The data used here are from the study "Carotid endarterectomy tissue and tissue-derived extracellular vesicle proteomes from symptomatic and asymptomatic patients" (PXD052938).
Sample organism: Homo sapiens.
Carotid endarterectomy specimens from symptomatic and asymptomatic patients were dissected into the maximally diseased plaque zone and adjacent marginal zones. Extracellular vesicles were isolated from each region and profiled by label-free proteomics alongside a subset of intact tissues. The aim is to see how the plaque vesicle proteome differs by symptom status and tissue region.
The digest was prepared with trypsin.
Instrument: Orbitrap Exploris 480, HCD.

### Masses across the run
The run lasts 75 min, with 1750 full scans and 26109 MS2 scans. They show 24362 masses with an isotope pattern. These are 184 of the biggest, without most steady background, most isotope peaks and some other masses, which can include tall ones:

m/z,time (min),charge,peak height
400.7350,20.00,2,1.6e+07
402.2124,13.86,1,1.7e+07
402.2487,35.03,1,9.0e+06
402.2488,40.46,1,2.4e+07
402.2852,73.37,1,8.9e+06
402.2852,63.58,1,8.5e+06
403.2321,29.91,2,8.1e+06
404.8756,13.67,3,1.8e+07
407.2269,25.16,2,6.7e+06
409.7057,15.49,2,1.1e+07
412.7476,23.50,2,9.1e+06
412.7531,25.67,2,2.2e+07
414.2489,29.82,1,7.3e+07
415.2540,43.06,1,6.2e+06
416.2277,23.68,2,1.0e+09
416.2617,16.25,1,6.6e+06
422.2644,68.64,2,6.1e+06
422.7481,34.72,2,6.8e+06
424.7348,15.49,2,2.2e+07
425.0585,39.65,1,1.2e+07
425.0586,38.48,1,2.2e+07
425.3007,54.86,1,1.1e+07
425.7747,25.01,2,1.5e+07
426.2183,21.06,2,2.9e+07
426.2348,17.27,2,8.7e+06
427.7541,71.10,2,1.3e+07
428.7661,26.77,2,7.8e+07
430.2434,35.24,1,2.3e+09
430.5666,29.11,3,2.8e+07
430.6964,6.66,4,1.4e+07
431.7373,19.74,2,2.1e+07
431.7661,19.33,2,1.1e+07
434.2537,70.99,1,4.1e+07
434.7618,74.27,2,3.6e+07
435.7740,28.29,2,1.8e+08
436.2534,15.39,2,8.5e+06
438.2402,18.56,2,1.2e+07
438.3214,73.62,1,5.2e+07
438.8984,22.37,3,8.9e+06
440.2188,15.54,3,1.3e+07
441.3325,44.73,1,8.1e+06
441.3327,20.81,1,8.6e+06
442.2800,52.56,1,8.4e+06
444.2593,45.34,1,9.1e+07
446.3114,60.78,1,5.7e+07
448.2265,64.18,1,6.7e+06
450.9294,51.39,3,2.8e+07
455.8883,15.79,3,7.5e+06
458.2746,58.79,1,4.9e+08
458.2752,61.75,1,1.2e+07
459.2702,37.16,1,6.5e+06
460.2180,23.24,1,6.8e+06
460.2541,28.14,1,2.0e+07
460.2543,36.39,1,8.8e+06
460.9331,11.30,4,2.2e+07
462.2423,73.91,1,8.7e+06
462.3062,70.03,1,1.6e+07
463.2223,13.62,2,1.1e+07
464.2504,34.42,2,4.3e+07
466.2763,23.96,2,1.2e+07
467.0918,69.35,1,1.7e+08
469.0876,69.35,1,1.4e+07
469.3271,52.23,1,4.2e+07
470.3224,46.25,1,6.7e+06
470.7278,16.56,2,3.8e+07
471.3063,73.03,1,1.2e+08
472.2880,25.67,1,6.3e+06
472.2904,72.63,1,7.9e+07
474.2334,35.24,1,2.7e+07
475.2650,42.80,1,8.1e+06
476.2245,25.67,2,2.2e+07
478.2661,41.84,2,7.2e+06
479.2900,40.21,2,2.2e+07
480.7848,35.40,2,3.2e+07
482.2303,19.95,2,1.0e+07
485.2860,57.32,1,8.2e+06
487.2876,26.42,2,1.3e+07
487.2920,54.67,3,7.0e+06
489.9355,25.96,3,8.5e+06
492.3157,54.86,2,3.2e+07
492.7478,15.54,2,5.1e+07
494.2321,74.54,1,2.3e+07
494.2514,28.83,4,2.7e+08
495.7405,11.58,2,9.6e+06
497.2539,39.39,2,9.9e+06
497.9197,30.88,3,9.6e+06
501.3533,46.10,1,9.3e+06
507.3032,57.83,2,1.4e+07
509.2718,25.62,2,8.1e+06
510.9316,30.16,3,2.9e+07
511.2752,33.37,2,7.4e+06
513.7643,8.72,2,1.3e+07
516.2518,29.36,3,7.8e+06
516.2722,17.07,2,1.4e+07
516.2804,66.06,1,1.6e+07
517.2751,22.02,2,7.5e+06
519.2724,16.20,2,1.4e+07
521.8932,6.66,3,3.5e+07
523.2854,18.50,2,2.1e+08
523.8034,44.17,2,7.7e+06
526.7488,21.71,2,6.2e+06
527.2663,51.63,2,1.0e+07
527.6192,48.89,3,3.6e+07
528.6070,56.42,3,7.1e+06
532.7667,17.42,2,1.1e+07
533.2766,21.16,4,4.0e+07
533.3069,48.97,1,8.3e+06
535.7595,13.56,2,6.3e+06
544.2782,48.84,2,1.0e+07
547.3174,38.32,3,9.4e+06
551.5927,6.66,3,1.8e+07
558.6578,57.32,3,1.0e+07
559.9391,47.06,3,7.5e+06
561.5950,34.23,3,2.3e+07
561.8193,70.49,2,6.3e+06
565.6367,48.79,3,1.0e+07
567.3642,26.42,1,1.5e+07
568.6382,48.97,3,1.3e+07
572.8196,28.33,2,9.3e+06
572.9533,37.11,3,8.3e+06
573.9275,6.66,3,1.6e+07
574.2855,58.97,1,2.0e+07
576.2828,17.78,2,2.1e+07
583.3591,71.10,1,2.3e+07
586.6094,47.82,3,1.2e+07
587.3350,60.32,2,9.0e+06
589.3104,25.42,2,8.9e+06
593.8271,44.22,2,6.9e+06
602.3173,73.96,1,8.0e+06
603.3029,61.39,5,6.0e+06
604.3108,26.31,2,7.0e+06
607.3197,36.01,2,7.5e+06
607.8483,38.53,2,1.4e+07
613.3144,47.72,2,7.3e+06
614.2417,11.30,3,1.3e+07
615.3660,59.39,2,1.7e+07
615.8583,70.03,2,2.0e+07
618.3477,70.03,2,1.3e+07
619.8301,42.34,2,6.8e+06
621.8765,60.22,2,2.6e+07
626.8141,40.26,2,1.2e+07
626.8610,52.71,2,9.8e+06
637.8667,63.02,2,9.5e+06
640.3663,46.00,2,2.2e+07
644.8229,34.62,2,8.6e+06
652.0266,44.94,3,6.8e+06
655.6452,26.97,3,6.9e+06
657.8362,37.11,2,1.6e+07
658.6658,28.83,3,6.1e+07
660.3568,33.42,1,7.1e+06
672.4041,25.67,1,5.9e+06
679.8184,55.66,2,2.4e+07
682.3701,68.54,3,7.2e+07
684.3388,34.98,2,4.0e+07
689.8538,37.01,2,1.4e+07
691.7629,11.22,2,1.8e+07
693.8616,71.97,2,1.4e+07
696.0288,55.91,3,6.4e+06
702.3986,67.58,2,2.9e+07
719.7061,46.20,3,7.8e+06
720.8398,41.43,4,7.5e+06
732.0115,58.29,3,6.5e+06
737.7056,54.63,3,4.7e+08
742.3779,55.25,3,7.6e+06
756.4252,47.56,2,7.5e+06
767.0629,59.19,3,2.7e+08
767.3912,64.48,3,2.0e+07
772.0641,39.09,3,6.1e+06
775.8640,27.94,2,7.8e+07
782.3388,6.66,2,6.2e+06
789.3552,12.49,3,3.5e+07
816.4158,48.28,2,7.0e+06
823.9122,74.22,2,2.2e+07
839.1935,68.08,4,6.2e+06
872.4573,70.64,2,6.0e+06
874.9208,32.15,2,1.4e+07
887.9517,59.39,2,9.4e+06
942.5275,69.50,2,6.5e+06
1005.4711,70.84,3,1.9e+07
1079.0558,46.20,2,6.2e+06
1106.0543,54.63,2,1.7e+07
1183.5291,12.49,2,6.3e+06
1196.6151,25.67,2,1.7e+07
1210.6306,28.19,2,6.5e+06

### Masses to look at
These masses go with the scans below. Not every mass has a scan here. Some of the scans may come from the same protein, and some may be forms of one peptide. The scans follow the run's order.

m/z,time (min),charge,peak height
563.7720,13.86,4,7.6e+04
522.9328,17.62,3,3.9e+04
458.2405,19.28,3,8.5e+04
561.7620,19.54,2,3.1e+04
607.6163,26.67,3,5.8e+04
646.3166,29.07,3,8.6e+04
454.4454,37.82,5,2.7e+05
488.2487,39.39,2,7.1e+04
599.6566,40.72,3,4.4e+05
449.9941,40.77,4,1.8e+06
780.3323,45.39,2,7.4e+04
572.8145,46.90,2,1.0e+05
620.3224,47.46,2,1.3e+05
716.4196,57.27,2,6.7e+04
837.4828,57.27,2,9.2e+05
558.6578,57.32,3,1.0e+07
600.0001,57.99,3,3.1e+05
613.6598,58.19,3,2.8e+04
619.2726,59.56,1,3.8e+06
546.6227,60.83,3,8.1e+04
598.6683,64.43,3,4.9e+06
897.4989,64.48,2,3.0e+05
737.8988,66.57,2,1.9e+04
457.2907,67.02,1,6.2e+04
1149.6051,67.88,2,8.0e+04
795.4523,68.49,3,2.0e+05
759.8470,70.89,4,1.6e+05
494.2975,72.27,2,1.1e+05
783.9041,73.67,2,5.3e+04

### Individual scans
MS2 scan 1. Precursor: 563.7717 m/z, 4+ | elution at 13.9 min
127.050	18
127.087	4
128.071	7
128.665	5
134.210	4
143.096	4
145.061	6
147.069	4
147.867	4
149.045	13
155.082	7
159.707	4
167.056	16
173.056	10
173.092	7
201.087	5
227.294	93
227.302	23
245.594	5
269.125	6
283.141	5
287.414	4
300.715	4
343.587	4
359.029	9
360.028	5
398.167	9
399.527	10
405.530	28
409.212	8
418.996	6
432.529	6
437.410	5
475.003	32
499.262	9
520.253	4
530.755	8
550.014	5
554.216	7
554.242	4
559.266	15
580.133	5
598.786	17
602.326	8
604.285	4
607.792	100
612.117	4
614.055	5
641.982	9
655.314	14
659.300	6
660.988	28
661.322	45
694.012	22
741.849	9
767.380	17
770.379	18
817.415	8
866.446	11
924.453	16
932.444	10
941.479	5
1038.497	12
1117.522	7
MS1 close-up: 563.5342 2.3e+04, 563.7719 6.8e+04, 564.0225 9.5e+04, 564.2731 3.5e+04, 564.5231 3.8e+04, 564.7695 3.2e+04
ID: GDVGIRGDPGNPGQDSQERGP(ox)K, moderate
From: Collagen alpha-3(VI) chain (COL6A3, P12111), if the peptide is right
Assignments: [(607.792, "y(11)++"), (661.322, "y(19)+++ M+1"), (405.530, "y(11)+++"), (660.988, "y(19)+++"), (694.012, "y(20)+++"), (770.379, "b(8)"), (598.786, "y(11)-H2O++"), (924.453, "b(10)"), (559.266, "y(10)++"), (1038.497, "b(11)"), (173.056, "b(2)"), (932.444, "y(8)"), (741.849, "y(14)++"), (641.982, "y(18)+++"), (398.167, "internal-PGQD"), (530.755, "y(9)++"), (602.326, "y(5)"), (817.415, "y(7)"), (409.212, "y(7)++"), (1117.522, "y(10)"), (155.082, "internal-PG"), (145.061, "a(2)"), (269.125, "internal-PGN"), (283.141, "internal-PGQ"), (604.285, "y(17)+++"), (127.087, "internal-PG-CO")]

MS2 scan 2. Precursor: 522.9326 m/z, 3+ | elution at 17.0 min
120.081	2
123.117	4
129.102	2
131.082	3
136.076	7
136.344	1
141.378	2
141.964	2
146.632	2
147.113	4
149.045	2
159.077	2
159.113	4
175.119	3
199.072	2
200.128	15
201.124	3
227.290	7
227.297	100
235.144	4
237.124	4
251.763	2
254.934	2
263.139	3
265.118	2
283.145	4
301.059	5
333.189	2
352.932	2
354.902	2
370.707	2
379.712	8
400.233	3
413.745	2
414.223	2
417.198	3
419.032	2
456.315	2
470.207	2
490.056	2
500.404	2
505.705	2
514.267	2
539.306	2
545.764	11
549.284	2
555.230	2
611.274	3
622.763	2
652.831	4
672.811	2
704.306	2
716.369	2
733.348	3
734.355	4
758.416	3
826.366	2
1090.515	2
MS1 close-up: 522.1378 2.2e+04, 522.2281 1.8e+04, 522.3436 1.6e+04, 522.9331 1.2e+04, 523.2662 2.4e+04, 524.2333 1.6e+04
ID: VYTLPPSREEM(ox)TK, weak or VYTLP(ox)PSREEMTK, very weak or VYTLPP(ox)SREEMTK, very weak
From: Immunoglobulin heavy constant gamma 2 (IGHG2, P01859) (or a close relative), if the peptide is right
Assignments for the first candidate: [(545.764, "y(9)++"), (136.076, "imm. Y"), (147.113, "y(1)"), (734.355, "y(12)++"), (652.831, "y(11)++"), (235.144, "a(2)"), (758.416, "b(7)"), (263.139, "b(2)"), (1090.515, "y(9)"), (129.102, "y(1)-H2O")]

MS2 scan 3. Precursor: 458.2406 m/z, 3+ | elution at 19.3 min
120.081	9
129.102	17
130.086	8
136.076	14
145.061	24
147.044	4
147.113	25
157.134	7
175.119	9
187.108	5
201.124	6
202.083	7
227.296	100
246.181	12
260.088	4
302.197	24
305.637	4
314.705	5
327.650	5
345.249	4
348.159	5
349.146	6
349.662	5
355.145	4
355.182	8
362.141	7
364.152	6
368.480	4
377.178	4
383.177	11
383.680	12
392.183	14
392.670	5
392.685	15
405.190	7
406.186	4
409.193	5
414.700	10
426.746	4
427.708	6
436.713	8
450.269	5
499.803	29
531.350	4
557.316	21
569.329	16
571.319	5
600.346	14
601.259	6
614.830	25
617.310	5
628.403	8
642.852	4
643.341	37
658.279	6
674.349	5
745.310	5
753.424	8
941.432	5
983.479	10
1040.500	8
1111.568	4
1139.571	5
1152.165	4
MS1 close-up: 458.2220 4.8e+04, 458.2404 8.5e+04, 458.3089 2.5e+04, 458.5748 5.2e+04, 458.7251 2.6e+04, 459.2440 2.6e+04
ID: SGDDVRN(deam)PSVVVK, very strong
From: Collagen alpha-3(VI) chain (COL6A3, P12111)
Assignments: [(643.341, "y(12)++"), (499.803, "y(9)++"), (147.113, "y(1)"), (614.830, "y(11)++"), (145.061, "b(2)"), (557.316, "y(10)++"), (129.102, "y(1)-H2O"), (246.181, "y(2)"), (628.403, "y(6)"), (130.086, "y(1)-NH3"), (364.152, "b(7)-H2O++"), (450.269, "y(8)++"), (745.310, "b(7)"), (314.705, "y(6)++"), (260.088, "b(3)"), (531.350, "y(5)"), (345.249, "y(3)")]

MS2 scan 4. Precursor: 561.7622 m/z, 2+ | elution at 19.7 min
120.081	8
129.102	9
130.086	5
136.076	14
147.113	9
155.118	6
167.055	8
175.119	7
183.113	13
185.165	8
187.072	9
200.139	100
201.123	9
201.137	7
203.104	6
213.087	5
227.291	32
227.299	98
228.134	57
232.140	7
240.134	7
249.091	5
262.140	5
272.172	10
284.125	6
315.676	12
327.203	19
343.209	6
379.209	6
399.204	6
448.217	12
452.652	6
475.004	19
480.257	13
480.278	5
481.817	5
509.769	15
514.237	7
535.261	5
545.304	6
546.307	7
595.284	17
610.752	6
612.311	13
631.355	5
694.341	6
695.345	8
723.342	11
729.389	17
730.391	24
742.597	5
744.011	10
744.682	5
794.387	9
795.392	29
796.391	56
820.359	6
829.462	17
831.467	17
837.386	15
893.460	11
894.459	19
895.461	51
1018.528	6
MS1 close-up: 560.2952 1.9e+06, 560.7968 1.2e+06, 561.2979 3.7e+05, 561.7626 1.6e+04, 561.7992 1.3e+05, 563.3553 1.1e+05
ID: EGVNQDTFGR, strong
From: Collagen alpha-3(VI) chain (COL6A3, P12111)
Assignments: [(595.284, "y(5)"), (837.386, "y(7)"), (480.257, "y(4)"), (723.342, "y(6)"), (187.072, "b(2)"), (120.081, "imm. F"), (232.140, "y(2)"), (175.119, "y(1)"), (379.209, "y(3)"), (820.359, "y(7)-NH3")]

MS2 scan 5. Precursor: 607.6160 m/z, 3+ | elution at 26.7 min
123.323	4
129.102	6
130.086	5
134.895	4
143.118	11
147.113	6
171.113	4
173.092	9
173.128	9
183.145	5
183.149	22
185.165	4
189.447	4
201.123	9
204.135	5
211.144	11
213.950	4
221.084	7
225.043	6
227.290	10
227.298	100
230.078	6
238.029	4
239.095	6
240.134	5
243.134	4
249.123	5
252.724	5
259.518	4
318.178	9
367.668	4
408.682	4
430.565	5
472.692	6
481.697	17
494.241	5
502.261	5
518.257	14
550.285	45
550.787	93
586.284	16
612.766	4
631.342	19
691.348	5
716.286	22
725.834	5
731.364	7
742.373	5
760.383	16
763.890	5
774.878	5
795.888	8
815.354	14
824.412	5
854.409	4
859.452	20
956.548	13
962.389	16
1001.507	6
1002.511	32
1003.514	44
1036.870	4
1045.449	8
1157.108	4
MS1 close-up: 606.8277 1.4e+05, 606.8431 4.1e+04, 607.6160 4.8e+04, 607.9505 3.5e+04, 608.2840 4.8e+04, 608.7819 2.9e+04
ID: EERGDEVM(ox)VELAENGK, very strong
From: Myosin-10 (MYH10, P35580)
Assignments: [(716.286, "b(6)"), (859.452, "y(8)"), (631.342, "y(6)"), (481.697, "b(8)++"), (760.383, "y(7)"), (962.389, "b(8)"), (586.284, "parent-CH4SO+++"), (815.354, "b(7)"), (518.257, "y(5)"), (318.178, "y(3)"), (129.102, "y(1)-H2O"), (147.113, "y(1)"), (472.692, "b(8)-H2O++"), (130.086, "y(1)-NH3"), (742.373, "y(7)-H2O"), (204.135, "y(2)")]

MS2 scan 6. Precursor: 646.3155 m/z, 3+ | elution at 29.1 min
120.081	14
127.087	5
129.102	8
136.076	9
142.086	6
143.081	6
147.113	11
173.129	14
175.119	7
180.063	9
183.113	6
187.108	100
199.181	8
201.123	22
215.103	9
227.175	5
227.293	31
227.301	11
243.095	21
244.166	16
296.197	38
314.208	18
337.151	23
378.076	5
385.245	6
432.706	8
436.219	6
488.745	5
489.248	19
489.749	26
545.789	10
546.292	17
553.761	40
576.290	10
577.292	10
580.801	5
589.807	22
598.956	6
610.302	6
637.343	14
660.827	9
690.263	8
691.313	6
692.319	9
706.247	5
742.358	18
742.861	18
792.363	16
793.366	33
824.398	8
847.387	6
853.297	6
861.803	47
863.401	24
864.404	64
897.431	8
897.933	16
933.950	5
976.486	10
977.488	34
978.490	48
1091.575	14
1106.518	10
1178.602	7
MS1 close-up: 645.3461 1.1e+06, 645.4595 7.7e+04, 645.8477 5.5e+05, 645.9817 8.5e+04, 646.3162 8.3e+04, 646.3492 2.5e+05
ID: unidentified

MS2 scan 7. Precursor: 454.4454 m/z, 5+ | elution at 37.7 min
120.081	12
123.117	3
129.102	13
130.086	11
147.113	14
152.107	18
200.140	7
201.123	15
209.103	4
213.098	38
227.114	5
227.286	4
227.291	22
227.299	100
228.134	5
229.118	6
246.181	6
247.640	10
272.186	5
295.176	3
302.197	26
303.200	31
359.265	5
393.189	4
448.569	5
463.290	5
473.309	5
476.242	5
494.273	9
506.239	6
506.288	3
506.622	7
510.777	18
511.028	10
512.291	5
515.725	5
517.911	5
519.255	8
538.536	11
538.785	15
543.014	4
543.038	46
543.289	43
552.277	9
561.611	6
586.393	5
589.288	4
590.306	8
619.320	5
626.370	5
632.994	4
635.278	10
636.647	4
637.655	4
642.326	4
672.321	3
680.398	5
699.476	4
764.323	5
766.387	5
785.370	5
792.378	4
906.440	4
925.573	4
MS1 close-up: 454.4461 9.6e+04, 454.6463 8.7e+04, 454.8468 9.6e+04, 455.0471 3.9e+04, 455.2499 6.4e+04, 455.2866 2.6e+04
ID: VESRFDEHQSKPEILNLVK, very strong
From: Collagen alpha-3(VI) chain (COL6A3, P12111)
Assignments: [(201.123, "a(2)"), (147.113, "y(1)"), (129.102, "y(1)-H2O"), (120.081, "imm. F"), (130.086, "y(1)-NH3"), (229.118, "b(2)"), (246.181, "y(2)"), (561.611, "b(14)+++"), (626.370, "y(11)-NH3++"), (512.291, "y(13)+++"), (359.265, "y(3)"), (463.290, "y(8)++"), (586.393, "y(5)"), (619.320, "b(5)"), (473.309, "y(4)"), (785.370, "b(13)++"), (925.573, "y(8)"), (699.476, "y(6)"), (672.321, "b(11)++")]

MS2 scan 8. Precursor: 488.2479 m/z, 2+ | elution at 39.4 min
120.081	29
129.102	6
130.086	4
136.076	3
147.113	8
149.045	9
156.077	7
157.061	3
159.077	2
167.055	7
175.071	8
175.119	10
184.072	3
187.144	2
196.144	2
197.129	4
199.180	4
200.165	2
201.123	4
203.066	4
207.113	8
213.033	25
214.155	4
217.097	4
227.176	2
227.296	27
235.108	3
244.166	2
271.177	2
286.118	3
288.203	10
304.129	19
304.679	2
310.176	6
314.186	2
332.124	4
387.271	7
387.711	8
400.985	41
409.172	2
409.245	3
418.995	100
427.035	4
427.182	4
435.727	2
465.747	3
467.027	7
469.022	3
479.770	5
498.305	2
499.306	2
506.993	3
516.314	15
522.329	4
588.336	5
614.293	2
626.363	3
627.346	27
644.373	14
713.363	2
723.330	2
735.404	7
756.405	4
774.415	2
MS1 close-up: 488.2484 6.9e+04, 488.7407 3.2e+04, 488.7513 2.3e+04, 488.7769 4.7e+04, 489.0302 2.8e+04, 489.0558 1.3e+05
ID: DS(-h2o)FQEVLR, weak or D(-h2o)SFQEVLR, very weak
From: Collagen alpha-3(VI) chain (COL6A3, P12111)
Assignments for the first candidate: [(120.081, "imm. F"), (627.346, "y(5)-NH3"), (304.129, "a(3)"), (516.314, "y(4)"), (644.373, "y(5)"), (175.119, "y(1)"), (288.203, "y(2)"), (387.711, "y(6)-NH3++"), (387.271, "y(3)"), (332.124, "b(3)"), (626.363, "y(5)-H2O"), (157.061, "a(2)"), (774.415, "y(6)-NH3"), (271.177, "y(2)-NH3"), (498.305, "y(4)-H2O")]

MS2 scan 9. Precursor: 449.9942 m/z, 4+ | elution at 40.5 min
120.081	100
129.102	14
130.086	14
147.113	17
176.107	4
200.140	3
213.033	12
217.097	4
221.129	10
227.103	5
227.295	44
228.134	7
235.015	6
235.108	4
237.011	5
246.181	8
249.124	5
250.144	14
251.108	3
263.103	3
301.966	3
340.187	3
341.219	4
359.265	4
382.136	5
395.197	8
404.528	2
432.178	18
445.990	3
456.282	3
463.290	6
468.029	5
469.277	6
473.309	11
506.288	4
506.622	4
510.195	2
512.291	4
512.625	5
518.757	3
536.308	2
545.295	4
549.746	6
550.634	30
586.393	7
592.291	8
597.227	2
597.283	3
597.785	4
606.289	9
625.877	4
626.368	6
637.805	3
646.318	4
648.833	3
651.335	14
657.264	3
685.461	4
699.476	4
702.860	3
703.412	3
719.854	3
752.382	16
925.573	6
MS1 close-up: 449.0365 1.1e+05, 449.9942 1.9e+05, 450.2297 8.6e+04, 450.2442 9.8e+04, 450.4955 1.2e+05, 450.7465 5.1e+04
Against scan 7, the neutral mass is about 471.24 Da lighter. The peaks in common include that scan's y(2), y(3), y(4), y(5), y(6), y(8), y(8)++ and y(13)+++. Moved by the same mass, divided by the ion's charge: that scan's b(13)++ to 549.746 (b(9)++ here), b(14)+++ to 404.528 (b(10)+++ here).
ID: FDEHQSKPEILNLVK, very strong
From: Collagen alpha-3(VI) chain (COL6A3, P12111)
Assignments: [(120.081, "imm. F"), (550.634, "y(14)+++"), (147.113, "y(1)"), (129.102, "y(1)-H2O"), (130.086, "y(1)-NH3"), (473.309, "y(4)"), (606.289, "b(10)++"), (246.181, "y(2)"), (228.134, "internal-LN"), (586.393, "y(5)"), (469.277, "y(12)+++"), (925.573, "y(8)"), (549.746, "b(9)++"), (463.290, "y(8)++"), (626.368, "y(11)-NH3++"), (227.103, "internal-PE"), (512.625, "y(13)+++ M+1"), (382.136, "internal-DEH"), (597.785, "b(10)-H2O++ M+1"), (341.219, "internal-ILN"), (235.108, "a(2)"), (359.265, "y(3)"), (512.291, "y(13)+++"), (625.877, "y(11)-H2O++"), (699.476, "y(6)"), (719.854, "b(12)++"), (263.103, "b(2)"), (597.283, "b(10)-H2O++"), (340.187, "internal-PEI"), (657.264, "b(5)"), (703.412, "y(12)++"), (200.140, "internal-LN-CO"), (456.282, "y(4)-NH3"), (510.195, "internal-DEHQ"), (404.528, "b(10)+++")]

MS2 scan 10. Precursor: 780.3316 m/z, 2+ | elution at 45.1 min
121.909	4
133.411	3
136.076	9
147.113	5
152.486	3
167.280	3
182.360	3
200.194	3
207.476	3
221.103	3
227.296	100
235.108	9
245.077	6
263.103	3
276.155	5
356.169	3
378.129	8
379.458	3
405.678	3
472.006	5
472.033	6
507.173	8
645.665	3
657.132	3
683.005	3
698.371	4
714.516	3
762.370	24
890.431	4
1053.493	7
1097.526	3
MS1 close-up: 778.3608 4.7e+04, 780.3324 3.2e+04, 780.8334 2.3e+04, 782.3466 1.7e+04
ID: DFDEYQPEM(ox)LEK, moderate or DFDEYQP(ox)EMLEK, very weak
From: Collagen alpha-3(VI) chain (COL6A3, P12111)
Assignments for the first candidate: [(762.370, "y(6)"), (136.076, "imm. Y"), (235.108, "a(2)"), (507.173, "b(4)"), (378.129, "b(3)"), (1053.493, "y(8)"), (276.155, "y(2)"), (147.113, "y(1)"), (890.431, "y(7)"), (698.371, "y(6)-CH4SO"), (263.103, "b(2)")]

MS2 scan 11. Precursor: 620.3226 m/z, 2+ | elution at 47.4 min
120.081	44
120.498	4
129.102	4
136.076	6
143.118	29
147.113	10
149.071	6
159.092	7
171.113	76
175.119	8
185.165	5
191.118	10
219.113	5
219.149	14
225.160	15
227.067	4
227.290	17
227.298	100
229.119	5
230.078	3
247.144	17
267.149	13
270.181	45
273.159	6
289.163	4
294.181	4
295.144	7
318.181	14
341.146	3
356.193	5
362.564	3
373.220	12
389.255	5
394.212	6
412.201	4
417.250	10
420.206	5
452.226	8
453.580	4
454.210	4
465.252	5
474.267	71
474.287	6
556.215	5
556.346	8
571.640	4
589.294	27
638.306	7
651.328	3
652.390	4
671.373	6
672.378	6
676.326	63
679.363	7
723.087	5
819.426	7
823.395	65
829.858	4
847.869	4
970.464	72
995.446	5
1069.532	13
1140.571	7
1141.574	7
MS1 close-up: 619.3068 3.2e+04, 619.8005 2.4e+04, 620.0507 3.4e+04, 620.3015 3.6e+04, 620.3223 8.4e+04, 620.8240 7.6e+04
ID: VAVFFSN(deam)TPTR, very strong
From: Collagen alpha-3(VI) chain (COL6A3, P12111)
Assignments: [(171.113, "b(2)"), (970.464, "y(8)"), (474.267, "y(4)"), (823.395, "y(7)"), (676.326, "y(6)"), (270.181, "b(3)"), (120.081, "imm. F"), (143.118, "a(2)"), (589.294, "y(5)"), (247.144, "internal-VF"), (219.149, "internal-VF-CO"), (318.181, "internal-AVF"), (267.149, "internal-FF-CO"), (1069.532, "y(9)"), (373.220, "y(3)"), (417.250, "b(4)"), (175.119, "y(1)"), (1141.574, "y(10) M+1"), (295.144, "internal-FF"), (1140.571, "y(10)"), (394.212, "internal-VFF"), (389.255, "a(4)"), (356.193, "y(3)-NH3"), (465.252, "internal-AVFF"), (412.201, "y(7)++")]

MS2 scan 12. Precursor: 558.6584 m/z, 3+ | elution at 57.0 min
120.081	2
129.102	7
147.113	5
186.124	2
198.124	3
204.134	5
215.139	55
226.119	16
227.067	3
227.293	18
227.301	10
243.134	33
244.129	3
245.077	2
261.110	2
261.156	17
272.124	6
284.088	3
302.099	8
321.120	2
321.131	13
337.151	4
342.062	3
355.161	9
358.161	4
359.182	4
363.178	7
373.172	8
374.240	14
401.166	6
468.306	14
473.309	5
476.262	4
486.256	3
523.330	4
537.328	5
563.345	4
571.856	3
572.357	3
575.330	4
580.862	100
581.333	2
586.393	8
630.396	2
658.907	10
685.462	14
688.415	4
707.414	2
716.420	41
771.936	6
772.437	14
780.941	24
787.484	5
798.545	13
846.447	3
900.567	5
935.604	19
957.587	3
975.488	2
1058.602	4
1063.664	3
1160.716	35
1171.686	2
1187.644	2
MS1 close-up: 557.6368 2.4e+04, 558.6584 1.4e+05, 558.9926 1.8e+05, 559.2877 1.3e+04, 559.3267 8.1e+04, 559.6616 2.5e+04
ID: IEDGVPQHLVLVLGGK, very strong
From: Collagen alpha-3(VI) chain (COL6A3, P12111)
Assignments: [(580.862, "y(11)++"), (215.139, "a(2)"), (716.420, "y(14)++"), (1160.716, "y(11)"), (243.134, "b(2)"), (780.941, "y(15)++"), (935.604, "y(9)"), (261.156, "y(3)"), (226.119, "internal-PQ"), (374.240, "y(4)"), (468.306, "y(9)++"), (685.462, "y(7)"), (798.545, "y(8)"), (658.907, "y(13)++"), (586.393, "y(6)"), (302.099, "internal-EDG"), (363.178, "internal-PQH"), (129.102, "y(1)-H2O"), (272.124, "internal-DGV"), (771.936, "y(15)-H2O++"), (401.166, "internal-EDGV"), (473.309, "y(5)"), (204.134, "y(2)"), (147.113, "y(1)"), (358.161, "b(3)"), (688.415, "internal-PQHLVL"), (476.262, "internal-PQHL"), (575.330, "internal-PQHLV"), (198.124, "internal-PQ-CO"), (244.129, "y(3)-NH3"), (486.256, "b(9)-H2O++"), (227.067, "internal-ED-H2O"), (1063.664, "y(10)"), (284.088, "internal-EDG-H2O"), (630.396, "y(12)++"), (245.077, "internal-ED"), (186.124, "y(2)-H2O"), (707.414, "b(13)++")]

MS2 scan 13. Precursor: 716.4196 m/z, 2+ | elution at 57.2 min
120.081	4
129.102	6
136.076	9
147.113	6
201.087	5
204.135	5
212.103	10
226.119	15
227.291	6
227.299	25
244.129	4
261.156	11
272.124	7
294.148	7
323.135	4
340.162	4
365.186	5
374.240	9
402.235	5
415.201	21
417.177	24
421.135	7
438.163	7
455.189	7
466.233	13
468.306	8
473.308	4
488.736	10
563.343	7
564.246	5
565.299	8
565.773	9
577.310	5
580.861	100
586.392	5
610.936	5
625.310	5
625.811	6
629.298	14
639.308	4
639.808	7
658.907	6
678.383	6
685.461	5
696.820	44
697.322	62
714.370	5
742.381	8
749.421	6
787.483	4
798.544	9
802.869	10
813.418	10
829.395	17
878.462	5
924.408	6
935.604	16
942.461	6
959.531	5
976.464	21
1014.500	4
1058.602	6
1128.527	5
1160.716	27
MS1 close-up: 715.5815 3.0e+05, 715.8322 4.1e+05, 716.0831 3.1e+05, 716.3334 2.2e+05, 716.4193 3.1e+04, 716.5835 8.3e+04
Compared with scan 12, the neutral mass is about 242.13 Da lighter. The peaks in common include that scan's y(6), y(7), y(8), y(9), y(9)++, y(11), y(11)++ and y(13)++.
ID: DGVPQHLVLVLGGK, very strong
From: Collagen alpha-3(VI) chain (COL6A3, P12111)
Assignments: [(580.861, "y(11)++"), (1160.716, "y(11)"), (935.604, "y(9)"), (261.156, "y(3)"), (798.544, "y(8)"), (374.240, "y(4)"), (468.306, "y(9)++"), (272.124, "b(3)"), (129.102, "y(1)-H2O"), (147.113, "y(1)"), (1058.602, "b(10)"), (658.907, "y(13)++"), (365.186, "b(7)-H2O++"), (204.135, "y(2)"), (959.531, "b(9)"), (586.392, "y(6)"), (685.461, "y(7)"), (473.308, "y(5)"), (244.129, "a(3)")]

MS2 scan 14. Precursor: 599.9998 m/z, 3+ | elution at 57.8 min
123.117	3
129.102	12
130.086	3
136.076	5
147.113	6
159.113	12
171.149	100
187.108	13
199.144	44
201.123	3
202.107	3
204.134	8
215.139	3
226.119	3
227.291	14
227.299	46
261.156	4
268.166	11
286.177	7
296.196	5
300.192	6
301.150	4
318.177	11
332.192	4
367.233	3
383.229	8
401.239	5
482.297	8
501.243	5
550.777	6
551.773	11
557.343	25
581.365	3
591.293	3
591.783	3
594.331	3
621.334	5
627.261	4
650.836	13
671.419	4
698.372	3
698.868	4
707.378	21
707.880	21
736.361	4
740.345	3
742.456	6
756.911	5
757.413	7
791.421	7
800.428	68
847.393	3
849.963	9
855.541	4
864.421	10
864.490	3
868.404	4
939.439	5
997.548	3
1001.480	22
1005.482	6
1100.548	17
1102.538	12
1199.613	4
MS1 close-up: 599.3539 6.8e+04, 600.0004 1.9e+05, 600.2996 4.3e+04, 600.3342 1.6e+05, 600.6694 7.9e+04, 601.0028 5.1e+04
ID: VVSVLTVVHQDW(kyn)LNGK, strong
From: Immunoglobulin heavy constant gamma 2 (IGHG2, P01859)
Assignments: [(171.149, "a(2)"), (800.428, "y(14)++"), (199.144, "b(2)"), (1001.480, "y(8)"), (707.880, "y(12)++ M+1"), (707.378, "y(12)++"), (1100.548, "y(9)"), (650.836, "y(11)++"), (187.108, "y(2)-NH3"), (129.102, "y(1)-H2O"), (318.177, "y(3)"), (268.166, "b(3)-H2O"), (864.421, "y(7)"), (849.963, "y(15)++"), (204.134, "y(2)"), (791.421, "y(14)-H2O++"), (757.413, "y(13)++ M+1"), (286.177, "b(3)"), (550.777, "y(9)++"), (147.113, "y(1)"), (300.192, "internal-SVL"), (756.911, "y(13)++"), (401.239, "internal-SVLT"), (501.243, "y(8)++"), (621.334, "y(5)"), (736.361, "y(6)"), (301.150, "y(3)-NH3"), (1199.613, "y(10)"), (698.868, "y(12)-NH3++"), (847.393, "y(7)-NH3"), (698.372, "y(12)-H2O++"), (130.086, "y(1)-NH3"), (215.139, "internal-LT"), (581.365, "b(6)-H2O"), (201.123, "internal-TV"), (367.233, "b(4)-H2O")]

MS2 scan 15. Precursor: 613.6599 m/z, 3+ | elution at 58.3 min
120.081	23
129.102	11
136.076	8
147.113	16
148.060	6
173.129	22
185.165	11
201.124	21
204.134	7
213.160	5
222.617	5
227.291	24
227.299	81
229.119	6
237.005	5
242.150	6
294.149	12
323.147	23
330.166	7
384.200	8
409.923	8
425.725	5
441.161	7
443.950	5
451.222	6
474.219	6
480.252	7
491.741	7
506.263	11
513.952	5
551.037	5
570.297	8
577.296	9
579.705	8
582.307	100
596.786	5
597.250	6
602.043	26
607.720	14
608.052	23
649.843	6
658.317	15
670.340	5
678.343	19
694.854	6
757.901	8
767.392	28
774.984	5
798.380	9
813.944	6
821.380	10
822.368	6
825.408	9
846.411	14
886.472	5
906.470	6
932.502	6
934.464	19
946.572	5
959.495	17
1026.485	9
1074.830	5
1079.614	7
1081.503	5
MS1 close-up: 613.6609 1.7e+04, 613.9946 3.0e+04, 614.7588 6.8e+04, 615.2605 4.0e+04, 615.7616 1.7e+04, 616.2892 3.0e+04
ID: FRIEDANLIPPVPDDK, strong
From: Thrombospondin-1 (THBS1, P07996)
Assignments: [(767.392, "y(7)"), (120.081, "imm. F"), (959.495, "b(8)"), (147.113, "y(1)"), (846.411, "b(7)"), (129.102, "y(1)-H2O"), (384.200, "y(7)++"), (480.252, "b(8)++"), (474.219, "y(4)"), (670.340, "y(6)")]

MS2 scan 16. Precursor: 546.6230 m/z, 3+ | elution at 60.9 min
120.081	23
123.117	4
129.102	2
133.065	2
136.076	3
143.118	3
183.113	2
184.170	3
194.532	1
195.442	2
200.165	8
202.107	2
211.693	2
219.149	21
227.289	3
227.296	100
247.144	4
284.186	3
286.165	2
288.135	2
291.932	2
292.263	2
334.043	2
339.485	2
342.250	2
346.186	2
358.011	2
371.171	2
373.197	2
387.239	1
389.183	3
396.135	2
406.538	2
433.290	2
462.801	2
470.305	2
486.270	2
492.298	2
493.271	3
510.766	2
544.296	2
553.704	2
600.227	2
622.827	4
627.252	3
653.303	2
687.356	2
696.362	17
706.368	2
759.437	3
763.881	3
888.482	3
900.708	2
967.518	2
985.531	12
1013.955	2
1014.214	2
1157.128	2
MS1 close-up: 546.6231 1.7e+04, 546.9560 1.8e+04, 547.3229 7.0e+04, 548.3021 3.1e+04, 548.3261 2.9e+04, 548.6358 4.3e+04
ID: FVFGTTPEDILRN(deam)K, moderate
From: Thrombospondin-1 (THBS1, P07996), if the peptide is right
Assignments: [(120.081, "imm. F"), (219.149, "a(2)"), (696.362, "y(12)++"), (985.531, "y(8)"), (247.144, "b(2)"), (622.827, "y(11)++"), (493.271, "y(8)++"), (888.482, "y(7)"), (759.437, "y(6)"), (687.356, "y(12)-H2O++"), (967.518, "y(8)-H2O"), (129.102, "y(1)-H2O")]

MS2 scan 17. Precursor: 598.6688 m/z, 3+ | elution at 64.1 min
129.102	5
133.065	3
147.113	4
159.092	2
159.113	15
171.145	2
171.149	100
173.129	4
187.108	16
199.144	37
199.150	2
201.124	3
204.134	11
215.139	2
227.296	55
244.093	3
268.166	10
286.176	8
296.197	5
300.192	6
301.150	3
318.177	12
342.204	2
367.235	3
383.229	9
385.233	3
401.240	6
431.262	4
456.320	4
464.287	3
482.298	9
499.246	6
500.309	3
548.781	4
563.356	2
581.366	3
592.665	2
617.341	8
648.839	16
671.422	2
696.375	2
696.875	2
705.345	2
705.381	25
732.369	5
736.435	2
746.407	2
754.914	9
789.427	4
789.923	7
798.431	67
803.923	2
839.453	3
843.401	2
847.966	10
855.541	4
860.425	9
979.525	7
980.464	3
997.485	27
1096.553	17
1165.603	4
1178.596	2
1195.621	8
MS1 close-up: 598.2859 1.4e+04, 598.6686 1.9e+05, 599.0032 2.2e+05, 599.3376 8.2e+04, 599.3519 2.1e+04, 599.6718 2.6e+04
Relative to scan 14, the neutral mass is about 3.99 Da lighter. The peaks in common include scan 14's b(2), b(3), y(1), y(2) and y(3). Moved by the same mass, divided by the ion's charge: scan 14's y(5) to 617.341, y(6) to 732.369, y(7) to 860.425, y(8) to 997.485, y(8)++ to 499.246.
ID: VVSVLTVVHQDWLNGK, very strong
From: Immunoglobulin heavy constant gamma 2 (IGHG2, P01859)
Assignments: [(171.149, "a(2)"), (798.431, "y(14)++"), (199.144, "b(2)"), (997.485, "y(8)"), (705.381, "y(12)++"), (1096.553, "y(9)"), (648.839, "y(11)++"), (187.108, "y(2)-NH3"), (318.177, "y(3)"), (204.134, "y(2)"), (847.966, "y(15)++"), (268.166, "b(3)-H2O"), (754.914, "y(13)++"), (860.425, "y(7)"), (1195.621, "y(10)"), (617.341, "y(5)"), (286.176, "b(3)"), (789.923, "y(14)-NH3++"), (401.240, "internal-SVLT"), (499.246, "y(8)++"), (300.192, "internal-SVL"), (732.369, "y(6)"), (129.102, "y(1)-H2O"), (548.781, "y(9)++"), (431.262, "y(4)"), (789.427, "y(14)-H2O++"), (147.113, "y(1)"), (173.129, "internal-TV-CO"), (581.366, "b(6)-H2O"), (367.235, "b(4)-H2O"), (201.124, "internal-TV"), (244.093, "internal-QD"), (980.464, "y(8)-NH3"), (301.150, "y(3)-NH3"), (839.453, "y(15)-NH3++"), (843.401, "y(7)-NH3"), (746.407, "y(13)-NH3++"), (696.875, "y(12)-H2O++ M+1"), (159.092, "imm. W"), (1178.596, "y(10)-NH3"), (215.139, "internal-LT"), (592.665, "parent-H2O+++"), (696.375, "y(12)-H2O++")]

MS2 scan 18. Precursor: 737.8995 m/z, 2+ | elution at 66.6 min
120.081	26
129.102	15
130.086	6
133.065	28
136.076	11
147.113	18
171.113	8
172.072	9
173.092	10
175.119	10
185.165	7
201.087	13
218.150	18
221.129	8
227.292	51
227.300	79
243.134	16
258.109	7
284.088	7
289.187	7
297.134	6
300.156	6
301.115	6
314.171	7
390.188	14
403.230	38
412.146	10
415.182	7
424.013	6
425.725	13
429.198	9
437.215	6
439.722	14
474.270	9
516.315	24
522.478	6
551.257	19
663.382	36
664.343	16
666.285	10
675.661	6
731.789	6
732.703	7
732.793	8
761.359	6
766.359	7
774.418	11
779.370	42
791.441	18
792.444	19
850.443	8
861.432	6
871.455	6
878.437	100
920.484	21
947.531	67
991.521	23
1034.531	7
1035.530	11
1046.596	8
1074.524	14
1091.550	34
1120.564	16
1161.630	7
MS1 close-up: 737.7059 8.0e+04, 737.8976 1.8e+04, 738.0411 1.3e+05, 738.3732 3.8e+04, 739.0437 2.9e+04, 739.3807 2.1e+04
ID: AELDVPIQSVFTR, moderate
From: Thrombospondin-1 (THBS1, P07996), if the peptide is right
Assignments: [(947.531, "y(8)"), (120.081, "imm. F"), (201.087, "b(2)"), (1035.530, "b(10)-NH3"), (173.092, "a(2)"), (175.119, "y(1)"), (474.270, "y(8)++"), (429.198, "b(4)"), (1046.596, "y(9)"), (1161.630, "y(10)"), (314.171, "b(3)")]

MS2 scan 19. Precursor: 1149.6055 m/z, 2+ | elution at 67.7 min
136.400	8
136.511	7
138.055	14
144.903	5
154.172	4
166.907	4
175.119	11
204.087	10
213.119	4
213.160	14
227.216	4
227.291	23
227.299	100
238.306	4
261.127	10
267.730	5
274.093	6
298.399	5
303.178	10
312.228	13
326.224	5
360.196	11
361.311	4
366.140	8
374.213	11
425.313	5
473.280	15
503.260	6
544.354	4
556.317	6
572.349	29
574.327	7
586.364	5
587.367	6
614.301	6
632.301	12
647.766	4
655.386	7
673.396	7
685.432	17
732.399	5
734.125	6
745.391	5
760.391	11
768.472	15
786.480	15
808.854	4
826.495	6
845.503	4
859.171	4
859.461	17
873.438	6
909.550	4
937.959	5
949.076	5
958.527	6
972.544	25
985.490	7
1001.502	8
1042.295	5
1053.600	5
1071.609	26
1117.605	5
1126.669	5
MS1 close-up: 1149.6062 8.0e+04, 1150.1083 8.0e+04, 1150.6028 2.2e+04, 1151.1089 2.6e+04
ID: IVVLM(ox)LTGEVPEQQLEEAQR, very strong
From: Collagen alpha-3(VI) chain (COL6A3, P12111)
Assignments: [(572.349, "b(5)"), (1071.609, "b(10)"), (972.544, "b(9)"), (685.432, "b(6)"), (473.280, "internal-VLM(ox)L"), (786.480, "b(7)"), (768.472, "b(7)-H2O"), (213.160, "b(2)"), (312.228, "b(3)"), (632.301, "y(5)"), (175.119, "y(1)"), (360.196, "internal-VLM(ox)"), (374.213, "y(3)"), (303.178, "y(2)"), (1001.502, "y(8)"), (985.490, "y(17)-NH3++"), (873.438, "y(7)"), (503.260, "y(4)"), (614.301, "y(10)++"), (1117.605, "parent-CH4SO++"), (1053.600, "b(10)-H2O"), (425.313, "b(4)"), (745.391, "y(6)"), (544.354, "a(5)")]

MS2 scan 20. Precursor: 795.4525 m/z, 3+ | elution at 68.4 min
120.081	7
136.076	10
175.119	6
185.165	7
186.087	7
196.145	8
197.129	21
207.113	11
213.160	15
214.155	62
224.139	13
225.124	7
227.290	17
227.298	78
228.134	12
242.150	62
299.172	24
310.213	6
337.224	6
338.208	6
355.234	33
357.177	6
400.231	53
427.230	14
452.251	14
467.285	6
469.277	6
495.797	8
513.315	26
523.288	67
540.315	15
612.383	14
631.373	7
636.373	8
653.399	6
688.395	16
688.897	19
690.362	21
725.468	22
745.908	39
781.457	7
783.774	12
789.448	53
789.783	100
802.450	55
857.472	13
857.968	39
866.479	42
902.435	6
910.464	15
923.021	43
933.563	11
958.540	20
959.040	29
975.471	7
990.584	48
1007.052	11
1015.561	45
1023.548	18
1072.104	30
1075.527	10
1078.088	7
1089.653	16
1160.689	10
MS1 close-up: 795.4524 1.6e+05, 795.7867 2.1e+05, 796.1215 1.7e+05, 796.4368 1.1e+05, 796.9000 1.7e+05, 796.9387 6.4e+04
ID: QLINALQIN(deam)NTAVGHALVLPAGR, moderate or QLINALQINN(deam)TAVGHALVLPAGR, very weak
From: Collagen alpha-3(VI) chain (COL6A3, P12111)
Assignments for the first candidate: [(789.783, "parent-NH3+++"), (523.288, "b(5)-NH3"), (242.150, "b(2)"), (214.155, "a(2)"), (802.450, "y(16)++"), (789.448, "parent-H2O+++"), (400.231, "y(4)"), (990.584, "y(10)"), (1015.561, "y(20)++"), (923.021, "y(18)++"), (866.479, "y(17)++"), (745.908, "y(15)++"), (857.968, "y(17)-NH3++"), (355.234, "b(3)"), (1072.104, "y(21)++"), (959.040, "y(19)++ M+1"), (513.315, "y(5)"), (299.172, "internal-INA"), (725.468, "y(7)"), (958.540, "y(19)++"), (688.897, "y(14)++ M+1"), (688.395, "y(14)++"), (1089.653, "y(11)"), (540.315, "b(5)"), (213.160, "internal-LV"), (612.383, "y(6)"), (427.230, "internal-NALQ"), (452.251, "b(4)-NH3"), (224.139, "b(2)-H2O"), (857.472, "y(17)-H2O++"), (228.134, "internal-IN"), (1007.052, "y(20)-NH3++"), (933.563, "y(9)"), (1160.689, "y(12)"), (495.797, "y(10)++"), (636.373, "b(6)-NH3"), (185.165, "internal-LV-CO"), (186.087, "internal-NA"), (225.124, "b(2)-NH3"), (631.373, "y(13)++"), (781.457, "b(7)"), (175.119, "y(1)"), (469.277, "b(4)"), (338.208, "b(3)-NH3"), (357.177, "internal-QIN(deam)"), (310.213, "internal-VLP"), (337.224, "b(3)-H2O"), (653.399, "b(6)"), (467.285, "y(9)++")]

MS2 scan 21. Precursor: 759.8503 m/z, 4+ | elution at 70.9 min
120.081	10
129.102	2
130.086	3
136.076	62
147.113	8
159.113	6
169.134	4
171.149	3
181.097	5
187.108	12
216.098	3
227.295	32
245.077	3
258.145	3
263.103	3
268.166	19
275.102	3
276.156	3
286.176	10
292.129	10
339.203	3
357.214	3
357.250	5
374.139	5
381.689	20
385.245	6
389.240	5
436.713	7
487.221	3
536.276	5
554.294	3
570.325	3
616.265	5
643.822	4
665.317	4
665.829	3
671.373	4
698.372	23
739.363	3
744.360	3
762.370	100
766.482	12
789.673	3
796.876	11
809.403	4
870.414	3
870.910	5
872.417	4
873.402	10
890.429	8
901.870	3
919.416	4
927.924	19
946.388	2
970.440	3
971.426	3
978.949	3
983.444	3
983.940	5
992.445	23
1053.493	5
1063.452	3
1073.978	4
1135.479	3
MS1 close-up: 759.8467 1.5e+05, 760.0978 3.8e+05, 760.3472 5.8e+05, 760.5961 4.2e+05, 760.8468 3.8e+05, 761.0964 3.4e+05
ID: VSVVANTPSGPVEAFDFDEYQPEM(ox)LEK and a sodium ion in place of a proton (+21.982 Da), position not fixed by the fragments, strong
From: Collagen alpha-3(VI) chain (COL6A3, P12111)
Assignments: [(762.370, "y(6)"), (136.076, "imm. Y"), (698.372, "y(6)-CH4SO"), (381.689, "y(6)++"), (268.166, "b(3)-H2O"), (187.108, "b(2)"), (286.176, "b(3)"), (120.081, "imm. F"), (292.129, "internal-YQ"), (873.402, "y(7)-NH3"), (890.429, "y(7)"), (147.113, "y(1)"), (436.713, "y(7)-H2O++"), (159.113, "a(2)"), (385.245, "b(4)"), (1053.493, "y(8)"), (374.139, "internal-PEM(ox)"), (616.265, "internal-PEM(ox)LE"), (357.250, "a(4)"), (536.276, "y(4)"), (389.240, "y(3)"), (671.373, "b(7)"), (872.417, "y(7)-H2O"), (665.317, "y(5)"), (276.156, "y(2)"), (744.360, "y(6)-H2O"), (245.077, "internal-DE"), (487.221, "internal-PEM(ox)L"), (263.103, "internal-FD"), (357.214, "internal-SVVA"), (216.098, "internal-NT"), (570.325, "b(6)"), (258.145, "y(2)-H2O"), (130.086, "y(1)-NH3"), (129.102, "y(1)-H2O")]

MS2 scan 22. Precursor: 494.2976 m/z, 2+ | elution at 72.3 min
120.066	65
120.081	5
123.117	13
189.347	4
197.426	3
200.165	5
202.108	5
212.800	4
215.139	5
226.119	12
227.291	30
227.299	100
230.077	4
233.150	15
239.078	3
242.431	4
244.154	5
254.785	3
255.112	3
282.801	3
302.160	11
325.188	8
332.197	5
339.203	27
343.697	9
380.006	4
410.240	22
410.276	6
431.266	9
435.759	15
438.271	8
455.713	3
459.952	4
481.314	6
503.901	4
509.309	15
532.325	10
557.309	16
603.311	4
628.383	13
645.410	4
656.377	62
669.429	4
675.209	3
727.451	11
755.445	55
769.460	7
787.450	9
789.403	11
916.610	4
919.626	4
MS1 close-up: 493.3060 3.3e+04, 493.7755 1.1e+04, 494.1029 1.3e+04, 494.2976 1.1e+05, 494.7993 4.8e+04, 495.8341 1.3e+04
ID: VPQIAFVIT, very strong
From: Collagen alpha-3(VI) chain (COL6A3, P12111)
Assignments: [(120.066, "y(1)"), (656.377, "b(6)"), (755.445, "b(7)"), (339.203, "internal-PQI"), (410.240, "internal-PQIA"), (557.309, "internal-PQIAF"), (233.150, "y(2)"), (509.309, "b(5)"), (628.383, "a(6)"), (727.451, "a(7)"), (431.266, "internal-IAFV"), (325.188, "b(3)"), (438.271, "b(4)"), (410.276, "a(4)"), (481.314, "a(5)"), (332.197, "internal-IAF"), (215.139, "y(2)-H2O"), (120.081, "imm. F")]

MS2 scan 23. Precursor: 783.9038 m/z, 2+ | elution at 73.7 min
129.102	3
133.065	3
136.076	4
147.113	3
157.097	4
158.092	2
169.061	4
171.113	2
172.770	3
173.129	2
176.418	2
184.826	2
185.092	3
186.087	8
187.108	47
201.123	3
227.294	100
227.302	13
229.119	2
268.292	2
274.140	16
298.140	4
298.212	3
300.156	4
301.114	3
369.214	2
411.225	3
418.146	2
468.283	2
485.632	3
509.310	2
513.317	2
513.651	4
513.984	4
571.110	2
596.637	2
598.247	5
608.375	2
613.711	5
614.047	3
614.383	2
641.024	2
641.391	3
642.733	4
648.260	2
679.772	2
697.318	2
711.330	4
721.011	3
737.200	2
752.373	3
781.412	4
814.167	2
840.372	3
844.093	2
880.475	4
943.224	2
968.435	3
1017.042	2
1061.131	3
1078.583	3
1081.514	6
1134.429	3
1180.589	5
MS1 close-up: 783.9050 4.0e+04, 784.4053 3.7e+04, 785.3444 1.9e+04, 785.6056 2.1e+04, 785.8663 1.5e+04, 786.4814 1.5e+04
ID: NADPAELEQIVLSPA, very strong
From: Collagen alpha-3(VI) chain (COL6A3, P12111)
Assignments: [(187.108, "y(2)"), (274.140, "y(3)"), (186.087, "b(2)"), (1081.514, "b(10)"), (598.247, "b(6)"), (1180.589, "b(11)"), (169.061, "b(2)-NH3"), (711.330, "b(7)"), (298.140, "internal-PAE"), (968.435, "b(9)"), (411.225, "internal-PAEL"), (840.372, "b(8)"), (301.114, "b(3)"), (158.092, "a(2)"), (369.214, "y(4)-H2O"), (468.283, "y(5)-H2O")]

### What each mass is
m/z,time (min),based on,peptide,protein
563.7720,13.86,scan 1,GDVGIRGDPGNPGQDSQERGP(ox)K (uncertain),"COL6A3, if the peptide is right"
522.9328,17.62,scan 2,VYTLPPSREEM(ox)TK (only a guess),"IGHG2 (or a close relative), if the peptide is right"
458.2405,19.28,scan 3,SGDDVRN(deam)PSVVVK,COL6A3
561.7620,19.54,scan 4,EGVNQDTFGR,COL6A3
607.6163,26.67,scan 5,EERGDEVM(ox)VELAENGK,MYH10
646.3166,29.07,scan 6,unknown,-
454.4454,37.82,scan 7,VESRFDEHQSKPEILNLVK,COL6A3
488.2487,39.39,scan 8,DS(-h2o)FQEVLR (site uncertain),COL6A3
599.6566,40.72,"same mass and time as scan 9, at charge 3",FDEHQSKPEILNLVK,COL6A3
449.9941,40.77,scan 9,FDEHQSKPEILNLVK,COL6A3
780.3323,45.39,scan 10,DFDEYQPEM(ox)LEK (site uncertain),COL6A3
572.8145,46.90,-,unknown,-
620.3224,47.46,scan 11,VAVFFSN(deam)TPTR,COL6A3
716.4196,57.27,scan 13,DGVPQHLVLVLGGK,COL6A3
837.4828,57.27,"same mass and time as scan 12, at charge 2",IEDGVPQHLVLVLGGK,COL6A3
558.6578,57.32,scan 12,IEDGVPQHLVLVLGGK,COL6A3
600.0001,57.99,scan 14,VVSVLTVVHQDW(kyn)LNGK,IGHG2
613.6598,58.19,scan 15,FRIEDANLIPPVPDDK,THBS1
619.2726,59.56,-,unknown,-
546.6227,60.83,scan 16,FVFGTTPEDILRN(deam)K (uncertain),"THBS1, if the peptide is right"
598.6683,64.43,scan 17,VVSVLTVVHQDWLNGK,IGHG2
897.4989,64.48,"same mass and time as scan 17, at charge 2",VVSVLTVVHQDWLNGK,IGHG2
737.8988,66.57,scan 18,AELDVPIQSVFTR (uncertain),"THBS1, if the peptide is right"
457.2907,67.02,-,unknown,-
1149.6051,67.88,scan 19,IVVLM(ox)LTGEVPEQQLEEAQR,COL6A3
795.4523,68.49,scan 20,QLINALQIN(deam)NTAVGHALVLPAGR (site uncertain),COL6A3
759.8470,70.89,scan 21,"VSVVANTPSGPVEAFDFDEYQPEM(ox)LEK and a sodium ion in place of a proton (+21.982 Da), position not fixed by the fragments",COL6A3
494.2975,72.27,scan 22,VPQIAFVIT,COL6A3
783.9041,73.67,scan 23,NADPAELEQIVLSPA,COL6A3

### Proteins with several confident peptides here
- Scans 3, 4, 7, 8, 9, 10, 11, 12, 13, 19, 20, 21, 22 and 23: 14 peptides of Collagen alpha-3(VI) chain (COL6A3, P12111). These scans cover residues 886-904, 977-991, 1144-1156, 1536-1551, 1653-1660, 1743-1751, 1887-1913, 2411-2420, 2511-2521, 2550-2572 and 2738-2757 of its 3177 residues. Scan 1 may belong here too.